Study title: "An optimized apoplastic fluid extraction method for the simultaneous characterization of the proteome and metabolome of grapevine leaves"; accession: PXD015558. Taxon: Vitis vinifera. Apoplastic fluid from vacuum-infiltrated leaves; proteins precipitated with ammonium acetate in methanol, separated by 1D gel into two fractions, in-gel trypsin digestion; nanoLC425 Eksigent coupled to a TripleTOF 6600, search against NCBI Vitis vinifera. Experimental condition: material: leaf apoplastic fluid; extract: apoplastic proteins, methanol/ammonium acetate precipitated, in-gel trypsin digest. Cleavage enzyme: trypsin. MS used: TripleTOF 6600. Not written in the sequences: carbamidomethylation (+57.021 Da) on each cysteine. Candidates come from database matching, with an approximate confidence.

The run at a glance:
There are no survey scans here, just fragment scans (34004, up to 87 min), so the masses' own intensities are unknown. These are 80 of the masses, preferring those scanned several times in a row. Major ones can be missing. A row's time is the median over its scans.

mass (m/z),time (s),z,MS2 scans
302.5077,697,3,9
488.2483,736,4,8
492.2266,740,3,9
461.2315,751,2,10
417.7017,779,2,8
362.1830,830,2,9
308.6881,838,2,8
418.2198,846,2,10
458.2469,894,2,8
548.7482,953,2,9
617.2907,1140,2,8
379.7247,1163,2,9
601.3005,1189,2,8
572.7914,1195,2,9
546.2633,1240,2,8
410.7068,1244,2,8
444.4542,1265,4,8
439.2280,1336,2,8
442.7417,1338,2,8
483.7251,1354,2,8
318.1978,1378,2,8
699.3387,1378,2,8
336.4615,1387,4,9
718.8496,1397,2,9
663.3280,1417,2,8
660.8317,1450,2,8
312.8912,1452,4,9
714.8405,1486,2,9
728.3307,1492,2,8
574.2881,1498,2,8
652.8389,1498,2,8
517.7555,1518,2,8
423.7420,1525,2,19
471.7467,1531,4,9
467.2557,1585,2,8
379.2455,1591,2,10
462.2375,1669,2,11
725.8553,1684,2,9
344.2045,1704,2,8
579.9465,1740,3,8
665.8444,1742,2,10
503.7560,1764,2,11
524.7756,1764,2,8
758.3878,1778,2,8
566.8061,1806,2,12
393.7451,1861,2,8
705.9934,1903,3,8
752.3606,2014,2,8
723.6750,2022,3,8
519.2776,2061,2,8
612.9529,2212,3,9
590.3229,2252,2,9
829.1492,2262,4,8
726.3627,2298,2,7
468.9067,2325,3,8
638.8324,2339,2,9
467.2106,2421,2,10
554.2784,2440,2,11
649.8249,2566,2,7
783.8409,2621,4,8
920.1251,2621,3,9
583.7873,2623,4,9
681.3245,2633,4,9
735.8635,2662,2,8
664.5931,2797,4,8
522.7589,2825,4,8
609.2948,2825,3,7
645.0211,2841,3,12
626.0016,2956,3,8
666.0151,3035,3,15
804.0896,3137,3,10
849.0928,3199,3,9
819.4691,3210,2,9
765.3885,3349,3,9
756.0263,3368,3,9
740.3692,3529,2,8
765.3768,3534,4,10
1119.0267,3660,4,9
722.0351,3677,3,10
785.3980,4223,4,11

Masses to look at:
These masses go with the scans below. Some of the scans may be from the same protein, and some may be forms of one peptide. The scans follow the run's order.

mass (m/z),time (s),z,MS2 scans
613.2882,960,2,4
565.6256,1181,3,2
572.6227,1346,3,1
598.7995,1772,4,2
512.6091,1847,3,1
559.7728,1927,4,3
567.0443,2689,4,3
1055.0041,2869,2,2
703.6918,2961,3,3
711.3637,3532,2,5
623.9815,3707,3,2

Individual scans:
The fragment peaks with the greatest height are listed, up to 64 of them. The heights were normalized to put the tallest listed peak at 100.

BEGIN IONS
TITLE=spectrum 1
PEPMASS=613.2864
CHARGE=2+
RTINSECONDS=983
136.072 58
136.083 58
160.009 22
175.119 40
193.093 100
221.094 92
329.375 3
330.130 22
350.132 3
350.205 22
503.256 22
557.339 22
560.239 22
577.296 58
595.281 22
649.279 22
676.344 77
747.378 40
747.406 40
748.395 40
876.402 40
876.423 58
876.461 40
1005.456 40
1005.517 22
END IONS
Peptide candidates: {"GYEEAVNCKR": "99%"}
Protein: Heme-binding protein 2 (VitviT2T_001625, A0ABY9BHG3)
Peak labels:
ion	m/z
y1	175.119
y4	577.296
y5	676.344
y6	747.406
y7	876.423
y8	1005.456
y8++	503.256
b2	221.094
b3	350.132
b6	649.279
y4-NH3	560.239
a2	193.093
internal-EEA	330.130

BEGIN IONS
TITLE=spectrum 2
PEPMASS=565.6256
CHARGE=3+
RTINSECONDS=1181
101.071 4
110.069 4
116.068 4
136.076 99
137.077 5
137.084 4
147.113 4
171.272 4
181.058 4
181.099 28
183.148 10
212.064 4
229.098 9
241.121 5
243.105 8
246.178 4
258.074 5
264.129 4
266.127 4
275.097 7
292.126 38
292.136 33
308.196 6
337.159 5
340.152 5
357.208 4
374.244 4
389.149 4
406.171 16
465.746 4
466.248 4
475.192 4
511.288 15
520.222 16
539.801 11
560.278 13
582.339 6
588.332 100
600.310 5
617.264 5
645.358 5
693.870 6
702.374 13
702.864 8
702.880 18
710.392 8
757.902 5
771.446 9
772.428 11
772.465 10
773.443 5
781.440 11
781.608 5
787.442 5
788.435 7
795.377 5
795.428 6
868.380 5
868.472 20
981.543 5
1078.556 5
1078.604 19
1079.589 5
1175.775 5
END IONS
Peptide candidates: {"YQNNPPLSAQAHQVK": "99%"}
Protein: Heme-binding protein 2 (VitviT2T_001625, A0ABY9BHG3)
Peak labels:
ion	m/z
y1	147.113
y2	246.178
y3	374.244
y4	511.288
y5	582.339
y6	710.392
y7	781.440
y8	868.472
y9	981.543
y10	1078.604
y10++	539.801
y11++	588.332
y12++	645.358
y13++	702.374
b2	292.126
b3	406.171
b4	520.222
b5	617.264
y3-NH3	357.208
y13-NH3++	693.870
y14-NH3++	757.902
b2-NH3	275.097
b3-NH3	389.149
a2	264.129
internal-NN	229.098
internal-QN	243.105
internal-HQ	266.127
internal-PPL	308.196
internal-QAH	337.159
imm. Q	101.071
imm. H	110.069
imm. Y	136.076
imm. Y isotope	137.077
y13++ isotope	702.864
y13++ isotope	702.880
y10 isotope	1079.589

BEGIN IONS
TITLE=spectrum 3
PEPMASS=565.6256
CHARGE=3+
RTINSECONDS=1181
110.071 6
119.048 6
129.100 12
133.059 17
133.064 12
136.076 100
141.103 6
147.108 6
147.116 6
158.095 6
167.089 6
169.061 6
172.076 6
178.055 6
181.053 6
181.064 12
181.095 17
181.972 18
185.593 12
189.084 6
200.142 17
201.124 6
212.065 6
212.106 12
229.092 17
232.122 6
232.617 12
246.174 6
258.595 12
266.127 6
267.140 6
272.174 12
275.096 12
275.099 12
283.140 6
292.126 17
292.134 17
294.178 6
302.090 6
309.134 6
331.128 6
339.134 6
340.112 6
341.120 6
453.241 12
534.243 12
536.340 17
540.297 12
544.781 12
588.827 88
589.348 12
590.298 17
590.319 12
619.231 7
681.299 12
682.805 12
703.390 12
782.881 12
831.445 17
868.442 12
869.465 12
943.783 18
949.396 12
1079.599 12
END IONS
The same precursor as scan 2 and at about the same time. Recurring here: that scan's b2, y1 and y2.
Peptide candidates: {"YQNNPPLSAQAHQVK": "90%"}
Protein: Heme-binding protein 2 (VitviT2T_001625, A0ABY9BHG3)
Peak labels:
ion	m/z
y1	147.116
y2	246.174
y8	868.442
b2	292.126
y1-H2O	129.100
b2-NH3	275.099
imm. H	110.071
imm. Y	136.076

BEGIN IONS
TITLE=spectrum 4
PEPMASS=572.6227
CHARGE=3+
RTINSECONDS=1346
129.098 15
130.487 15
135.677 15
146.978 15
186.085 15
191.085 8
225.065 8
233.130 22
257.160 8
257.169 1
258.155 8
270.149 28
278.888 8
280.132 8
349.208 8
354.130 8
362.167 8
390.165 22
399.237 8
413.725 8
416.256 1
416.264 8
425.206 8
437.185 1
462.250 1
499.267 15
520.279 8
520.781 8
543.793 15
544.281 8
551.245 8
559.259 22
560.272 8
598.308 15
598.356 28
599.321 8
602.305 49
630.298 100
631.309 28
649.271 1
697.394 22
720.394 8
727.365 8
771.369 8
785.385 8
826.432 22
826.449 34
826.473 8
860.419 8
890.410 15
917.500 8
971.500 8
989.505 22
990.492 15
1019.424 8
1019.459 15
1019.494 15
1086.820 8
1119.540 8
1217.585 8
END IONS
Peptide candidates: {"RLECAPYEVVHSQK": "99%"}
Protein: Heme-binding protein 2 (VitviT2T_001625, A0ABY9BHG3)
Peak labels:
ion	m/z
y4	499.267
y5	598.308
y6	697.394
y6++	349.208
y7	826.449
y7++	413.725
y8	989.505
y9++	543.793
b3	399.237
b4	559.259
b4++	280.132
b5	630.298
b6	727.365
b7	890.410
b8	1019.459
b10	1217.585
b13++	785.385
y2-H2O	257.160
y8-H2O	971.500
y13-H2O++	771.369
b7-NH3++	437.185
b9-NH3++	551.245
a5	602.305
internal-PYE	390.165
b4 isotope	560.272
y5 isotope	599.321
b5 isotope	631.309
y8 isotope	990.492

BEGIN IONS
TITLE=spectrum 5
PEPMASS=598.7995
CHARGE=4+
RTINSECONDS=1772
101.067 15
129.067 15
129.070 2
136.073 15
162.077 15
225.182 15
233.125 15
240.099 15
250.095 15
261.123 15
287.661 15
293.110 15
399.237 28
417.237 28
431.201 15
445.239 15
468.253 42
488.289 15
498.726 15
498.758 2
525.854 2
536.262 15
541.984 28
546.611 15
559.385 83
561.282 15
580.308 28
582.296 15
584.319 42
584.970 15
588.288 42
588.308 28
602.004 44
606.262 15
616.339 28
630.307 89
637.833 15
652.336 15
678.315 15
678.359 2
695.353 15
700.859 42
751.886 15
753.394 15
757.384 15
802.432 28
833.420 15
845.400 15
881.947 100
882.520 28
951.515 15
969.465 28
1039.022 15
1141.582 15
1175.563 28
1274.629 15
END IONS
Compared with scan 4, the neutral mass is about 676.32 Da heavier. Shared peaks include scan 4's b3 and b5. Moved by the same mass, divided by the ion's charge: that scan's y5 to 1274.629 (y10 here), y7++ to 751.886 (y12++ here), y9++ to 881.947 (y14++ here).
Peptide candidates: {"RLECAPYEVVHSQKDYEIR": "99%"}
Protein: Heme-binding protein 2 (VitviT2T_001625, A0ABY9BHG3)
Peak labels:
ion	m/z
y3	417.237
y4	580.308
y5	695.353
y7	951.515
y9	1175.563
y9++	588.288
y10	1274.629
y10++	637.833
y12++	751.886
y13++	833.420
y14++	881.947
y14+++	588.308
b3	399.237
b5	630.307
y5-NH3	678.315
y11-H2O++	678.359

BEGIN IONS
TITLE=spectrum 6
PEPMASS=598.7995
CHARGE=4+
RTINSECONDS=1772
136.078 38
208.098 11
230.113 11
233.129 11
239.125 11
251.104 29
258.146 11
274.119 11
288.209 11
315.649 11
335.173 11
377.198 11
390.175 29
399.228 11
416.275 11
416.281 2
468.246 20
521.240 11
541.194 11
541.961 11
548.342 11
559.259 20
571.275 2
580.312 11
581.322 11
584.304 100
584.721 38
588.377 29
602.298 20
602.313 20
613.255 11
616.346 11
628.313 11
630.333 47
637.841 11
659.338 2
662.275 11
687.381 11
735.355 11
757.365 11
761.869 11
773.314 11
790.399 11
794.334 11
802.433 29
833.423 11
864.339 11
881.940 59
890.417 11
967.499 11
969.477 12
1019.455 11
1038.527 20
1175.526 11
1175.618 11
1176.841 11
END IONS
The same precursor as scan 5 and at about the same time. Recurring here: that scan's b3, y4, y10++, y13++ and y14++.
Peptide candidates: {"RLECAPYEVVHSQKDYEIR": "99%"}
Protein: Heme-binding protein 2 (VitviT2T_001625, A0ABY9BHG3)
Peak labels:
ion	m/z
y2	288.209
y4	580.312
y8	1038.527
y9	1175.618
y10++	637.841
y11++	687.381
y13++	833.423
y14++	881.940
b3	399.228
b4	559.259
b5++	315.649
b7	890.417
b8	1019.455
b16+++	659.338
b5-NH3	613.255
internal-PYE	390.175
imm. Y	136.078

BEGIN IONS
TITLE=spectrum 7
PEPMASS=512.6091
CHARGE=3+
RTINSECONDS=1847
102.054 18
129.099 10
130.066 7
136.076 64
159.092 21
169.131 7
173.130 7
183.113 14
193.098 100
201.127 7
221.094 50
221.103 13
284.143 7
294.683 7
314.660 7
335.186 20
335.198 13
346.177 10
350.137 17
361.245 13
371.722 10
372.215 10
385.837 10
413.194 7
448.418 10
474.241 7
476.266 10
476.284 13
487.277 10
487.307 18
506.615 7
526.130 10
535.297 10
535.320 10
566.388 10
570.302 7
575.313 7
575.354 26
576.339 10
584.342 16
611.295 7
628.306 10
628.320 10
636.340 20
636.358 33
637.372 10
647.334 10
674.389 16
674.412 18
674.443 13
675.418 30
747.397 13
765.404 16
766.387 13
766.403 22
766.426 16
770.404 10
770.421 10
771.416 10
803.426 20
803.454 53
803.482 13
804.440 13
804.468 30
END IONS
Peptide candidates: {"SLKGTPWETSISTK isolated at M+1": "99%"}
Protein: Heme-binding protein 2 (VitviT2T_001625, A0ABY9BHG3)
Peak labels:
ion	m/z
y3	335.198
y5	535.320
y6	636.358
y7	765.404
y10++	575.313
b2	201.127
b5	487.277
b6	584.342
b7	770.421
y3-H2O++	159.092
y7-H2O	747.397
b2-H2O	183.113
a2	173.130
precursor-NH3+++	506.615
imm. E	102.054
y6 isotope	637.372
y7 isotope	766.403
b7 isotope	771.416

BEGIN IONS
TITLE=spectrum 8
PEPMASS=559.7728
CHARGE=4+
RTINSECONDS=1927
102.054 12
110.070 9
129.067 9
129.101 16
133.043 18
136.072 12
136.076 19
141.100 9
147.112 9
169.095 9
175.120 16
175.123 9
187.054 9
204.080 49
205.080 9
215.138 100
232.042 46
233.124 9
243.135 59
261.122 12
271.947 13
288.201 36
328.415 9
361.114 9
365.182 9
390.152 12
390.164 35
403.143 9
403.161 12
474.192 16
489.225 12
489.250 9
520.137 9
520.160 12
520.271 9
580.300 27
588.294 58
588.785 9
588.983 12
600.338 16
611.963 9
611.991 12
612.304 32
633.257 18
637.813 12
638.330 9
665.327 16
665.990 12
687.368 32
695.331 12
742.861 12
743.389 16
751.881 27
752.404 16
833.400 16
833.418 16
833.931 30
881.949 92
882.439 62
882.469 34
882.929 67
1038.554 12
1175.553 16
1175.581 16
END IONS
Compared with scan 5, this peptide measures about 156.11 Da lighter. The peaks in common include scan 5's y4, y9, y9++, y12++, y13++ and y14++. Moved by the same mass: that scan's b3 to 243.135 (b2 here), b5 to 474.192 (b4 here).
Peptide candidates: {"LECAPYEVVHSQKDYEIR": "99%"}
Protein: Heme-binding protein 2 (VitviT2T_001625, A0ABY9BHG3)
Peak labels:
ion	m/z
y1	175.120
y2	288.201
y4	580.300
y5	695.331
y8	1038.554
y9	1175.581
y9++	588.294
y10++	637.813
y11++	687.368
y12++	751.881
y13++	833.418
y14++	881.949
y15+++	611.963
y16+++	665.327
b2	243.135
b3	403.161
b4	474.192
y12-H2O++	742.861
y12-NH3++	743.389
a2	215.138
internal-AP-CO	141.100
internal-AP	169.095
internal-PY-CO	233.124
internal-PY	261.122
internal-ECA	361.114
internal-PYE	390.164
imm. E	102.054
imm. H	110.070
imm. C(cam)	133.043
imm. Y	136.076
y9++ isotope	588.785
y13++ isotope	833.931
y14++ isotope	882.439
y14++ 2nd isotope	882.929

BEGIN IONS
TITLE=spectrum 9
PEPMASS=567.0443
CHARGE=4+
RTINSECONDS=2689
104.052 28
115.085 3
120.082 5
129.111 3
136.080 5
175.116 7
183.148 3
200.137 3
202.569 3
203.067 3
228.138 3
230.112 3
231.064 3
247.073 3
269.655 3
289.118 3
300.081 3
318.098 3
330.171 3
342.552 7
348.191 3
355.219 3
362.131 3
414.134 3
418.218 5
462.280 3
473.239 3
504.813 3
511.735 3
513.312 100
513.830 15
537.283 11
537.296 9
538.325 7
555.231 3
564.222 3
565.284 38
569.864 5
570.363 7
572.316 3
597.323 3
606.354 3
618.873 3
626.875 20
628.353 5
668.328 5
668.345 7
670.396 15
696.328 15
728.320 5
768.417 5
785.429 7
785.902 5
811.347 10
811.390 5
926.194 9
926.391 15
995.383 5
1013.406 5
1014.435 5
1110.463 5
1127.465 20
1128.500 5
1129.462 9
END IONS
Peptide candidates: {"RFGGFMDDSNIPTQALALRR": "90%"}
Protein: Heme-binding protein 2 (VitviT2T_001625, A0ABY9BHG3)
Peak labels:
ion	m/z
y1	175.116
y9++	513.312
y9+++	342.552
y10++	569.864
y11++	626.875
y12++	670.396
y14++	785.429
b4	418.218
b5	565.284
b6	696.328
b7	811.347
b8	926.391
b9	1013.406
b10	1127.465
b10++	564.222
y9-NH3++	504.813
b9-H2O	995.383
b10-NH3	1110.463
b10-H2O++	555.231
a1	129.111
a5	537.296
a6	668.328
internal-NI-CO	200.137
internal-DS	203.067
internal-NI	228.138
internal-TQ	230.112
internal-DD	231.064
internal-MD	247.073
internal-DDS-H2O	300.081
internal-DDS	318.098
imm. M	104.052
imm. F	120.082

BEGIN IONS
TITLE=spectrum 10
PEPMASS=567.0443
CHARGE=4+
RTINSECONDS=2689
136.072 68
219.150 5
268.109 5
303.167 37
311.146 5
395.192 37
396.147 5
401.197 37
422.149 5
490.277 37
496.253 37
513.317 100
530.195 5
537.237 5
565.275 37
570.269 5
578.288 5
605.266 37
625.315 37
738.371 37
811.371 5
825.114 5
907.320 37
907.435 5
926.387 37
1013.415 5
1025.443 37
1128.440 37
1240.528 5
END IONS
Same precursor as scan 9 and at about the same time. Recurring here: scan 9's b5, b8, b9 and y9++.
Peptide candidates: {"RFGGFMDDSNIPTQALALRR": "90%"}
Protein: Heme-binding protein 2 (VitviT2T_001625, A0ABY9BHG3)
Peak labels:
ion	m/z
y9++	513.317
b5	565.275
b7	811.371
b8	926.387
b9	1013.415
b11	1240.528
b4-NH3	401.197

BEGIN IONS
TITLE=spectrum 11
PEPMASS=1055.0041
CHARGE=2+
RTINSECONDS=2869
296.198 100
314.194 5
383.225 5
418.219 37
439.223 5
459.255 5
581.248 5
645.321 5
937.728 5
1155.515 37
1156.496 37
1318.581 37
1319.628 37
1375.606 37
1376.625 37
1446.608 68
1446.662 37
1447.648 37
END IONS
Peptide candidates: {"VLTYSVAGYNSPFEYENR": "90%"}
Protein: Heme-binding protein 2 (VitviT2T_001625, A0ABY9BHG3)
Peak labels:
ion	m/z
y3	418.219
y4	581.248
y9	1155.515
y10	1318.581
y11	1375.606
y12	1446.608
b3-H2O	296.198
b4-H2O	459.255
y11 isotope	1376.625

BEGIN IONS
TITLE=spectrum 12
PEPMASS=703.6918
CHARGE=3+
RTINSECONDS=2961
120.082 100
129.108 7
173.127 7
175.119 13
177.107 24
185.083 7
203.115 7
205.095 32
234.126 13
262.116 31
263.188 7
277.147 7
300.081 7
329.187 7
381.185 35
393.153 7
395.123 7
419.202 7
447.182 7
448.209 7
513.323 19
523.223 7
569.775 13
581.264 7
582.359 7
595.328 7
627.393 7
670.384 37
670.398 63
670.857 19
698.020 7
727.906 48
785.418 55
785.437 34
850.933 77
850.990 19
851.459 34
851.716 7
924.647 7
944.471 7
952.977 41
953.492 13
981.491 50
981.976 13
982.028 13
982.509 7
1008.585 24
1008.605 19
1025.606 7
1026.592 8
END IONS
Relative to scan 9, this peptide measures about 156.09 Da lighter. Recurring here: that scan's y1, y9++, y12++ and y14++. Shifted by that mass: scan 9's b4 to 262.116 (b3 here).
Peptide candidates: {"FGGFMDDSNIPTQALALRR": "99%"}
Protein: Heme-binding protein 2 (VitviT2T_001625, A0ABY9BHG3)
Peak labels:
ion	m/z
y1	175.119
y9	1025.606
y9++	513.323
y12++	670.398
y13++	727.906
y14++	785.418
y15++	850.933
y17++	952.977
y18++	981.491
b2	205.095
b3	262.116
y9-NH3	1008.585
y17-NH3++	944.471
a2	177.107
a3	234.126
precursor-NH3+++	698.020
internal-GGFM	393.153
imm. F	120.082
y17++ isotope	953.492
y9 isotope	1026.592

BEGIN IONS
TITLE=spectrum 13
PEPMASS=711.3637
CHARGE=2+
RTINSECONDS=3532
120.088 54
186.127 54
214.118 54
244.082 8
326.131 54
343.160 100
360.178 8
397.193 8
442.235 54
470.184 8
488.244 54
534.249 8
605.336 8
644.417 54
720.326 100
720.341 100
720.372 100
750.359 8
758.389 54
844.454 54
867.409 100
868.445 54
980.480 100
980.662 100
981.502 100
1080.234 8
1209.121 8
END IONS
Peptide candidates: {"VNEVIFWFDRP": "99%"}
Protein: Heme-binding protein 2 (VitviT2T_001625, A0ABY9BHG3)
Peak labels:
ion	m/z
y5	720.341
y6	867.409
y7	980.480
b2	214.118
b3	343.160
b4	442.235
b3-NH3	326.131
a2	186.127

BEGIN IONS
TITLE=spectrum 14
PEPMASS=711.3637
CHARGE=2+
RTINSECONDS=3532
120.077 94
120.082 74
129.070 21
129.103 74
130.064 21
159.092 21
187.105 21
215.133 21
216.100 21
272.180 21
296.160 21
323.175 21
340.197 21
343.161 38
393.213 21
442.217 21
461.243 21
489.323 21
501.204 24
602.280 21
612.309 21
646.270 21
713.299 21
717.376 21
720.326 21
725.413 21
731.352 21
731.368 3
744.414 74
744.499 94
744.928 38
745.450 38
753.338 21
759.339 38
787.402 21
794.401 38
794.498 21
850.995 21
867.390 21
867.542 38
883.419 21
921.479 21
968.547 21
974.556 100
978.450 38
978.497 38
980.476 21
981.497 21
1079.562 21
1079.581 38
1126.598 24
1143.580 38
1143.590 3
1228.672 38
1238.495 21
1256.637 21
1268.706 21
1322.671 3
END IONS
The same precursor as scan 13 and at about the same time. Shared peaks include that scan's b3, y5, y6 and y7.
Peptide candidates: {"VNEVIFWFDRP": "90%"}
Protein: Heme-binding protein 2 (VitviT2T_001625, A0ABY9BHG3)
Peak labels:
ion	m/z
y2	272.180
y5	720.326
y6	867.390
y7	980.476
y8	1079.562
y10	1322.671
b3	343.161
b4	442.217
imm. F	120.082
imm. W	159.092

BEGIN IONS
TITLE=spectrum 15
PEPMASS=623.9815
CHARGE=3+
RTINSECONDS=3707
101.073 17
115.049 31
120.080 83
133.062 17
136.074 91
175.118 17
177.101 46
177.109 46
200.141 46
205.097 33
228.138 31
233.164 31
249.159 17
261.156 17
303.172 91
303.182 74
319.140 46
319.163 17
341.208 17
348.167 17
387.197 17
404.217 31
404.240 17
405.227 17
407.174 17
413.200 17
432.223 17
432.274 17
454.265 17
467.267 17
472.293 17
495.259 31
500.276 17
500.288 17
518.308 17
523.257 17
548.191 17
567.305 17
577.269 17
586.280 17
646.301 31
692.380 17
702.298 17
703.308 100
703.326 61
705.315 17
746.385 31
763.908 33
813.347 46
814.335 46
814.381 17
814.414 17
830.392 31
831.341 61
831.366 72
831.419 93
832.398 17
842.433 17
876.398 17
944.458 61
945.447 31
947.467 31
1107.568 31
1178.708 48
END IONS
Peptide candidates: {"GFNILFAYIQGNNDQR": "99%"}
Protein: Heme-binding protein 2 (VitviT2T_001625, A0ABY9BHG3)
Peak labels:
ion	m/z
y1	175.118
y2	303.182
y5	646.301
y6	703.308
y7	831.366
y8	944.458
b2	205.097
b3	319.140
b4	432.223
b6	692.380
y7-H2O	813.347
y7-NH3	814.335
y7-H2O++	407.174
b7-NH3	746.385
a2	177.101
internal-LFAY	495.259
imm. Q	101.073
imm. F	120.080
imm. Y	136.074
y8 isotope	945.447

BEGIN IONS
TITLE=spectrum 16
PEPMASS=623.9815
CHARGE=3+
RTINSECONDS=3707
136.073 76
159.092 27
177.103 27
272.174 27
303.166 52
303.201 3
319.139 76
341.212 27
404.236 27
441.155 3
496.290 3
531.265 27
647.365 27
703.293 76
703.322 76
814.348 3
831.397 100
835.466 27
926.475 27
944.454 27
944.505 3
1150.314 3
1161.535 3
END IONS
Same precursor as scan 15 and at about the same time. Shared peaks include that scan's b3, y6 and y8.
Peptide candidates: {"GFNILFAYIQGNNDQR": "90%"}
Protein: Heme-binding protein 2 (VitviT2T_001625, A0ABY9BHG3)
Peak labels:
ion	m/z
y2	303.166
y6	703.322
y7	831.397
y8	944.454
b3	319.139
b8	926.475
y7-NH3	814.348
y10-NH3	1161.535
a2	177.103
internal-NIL	341.212
imm. Y	136.073

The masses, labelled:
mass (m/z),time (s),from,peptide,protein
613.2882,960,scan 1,GYEEAVNCKR,Heme-binding protein 2 (A0ABY9BHG3)
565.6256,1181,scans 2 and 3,YQNNPPLSAQAHQVK,Heme-binding protein 2 (A0ABY9BHG3)
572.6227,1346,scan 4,RLECAPYEVVHSQK,Heme-binding protein 2 (A0ABY9BHG3)
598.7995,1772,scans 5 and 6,RLECAPYEVVHSQKDYEIR,Heme-binding protein 2 (A0ABY9BHG3)
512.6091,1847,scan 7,SLKGTPWETSISTK isolated at M+1,Heme-binding protein 2 (A0ABY9BHG3)
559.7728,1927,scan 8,LECAPYEVVHSQKDYEIR,Heme-binding protein 2 (A0ABY9BHG3)
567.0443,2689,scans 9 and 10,RFGGFMDDSNIPTQALALRR,Heme-binding protein 2 (A0ABY9BHG3)
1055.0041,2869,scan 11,VLTYSVAGYNSPFEYENR,Heme-binding protein 2 (A0ABY9BHG3)
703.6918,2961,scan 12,FGGFMDDSNIPTQALALRR,Heme-binding protein 2 (A0ABY9BHG3)
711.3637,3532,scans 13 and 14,VNEVIFWFDRP,Heme-binding protein 2 (A0ABY9BHG3)
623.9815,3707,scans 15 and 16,GFNILFAYIQGNNDQR,Heme-binding protein 2 (A0ABY9BHG3)

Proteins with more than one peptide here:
- Scans 1, 2, 3, 4, 5, 6, 7, 8, 9, 10, 11, 12, 13, 14, 15 and 16: 11 peptides of Heme-binding protein 2 (VitviT2T_001625, A0ABY9BHG3). These scans cover residues 27-54, 79-94, 129-143, 154-187 and 190-218 of its 218 residues.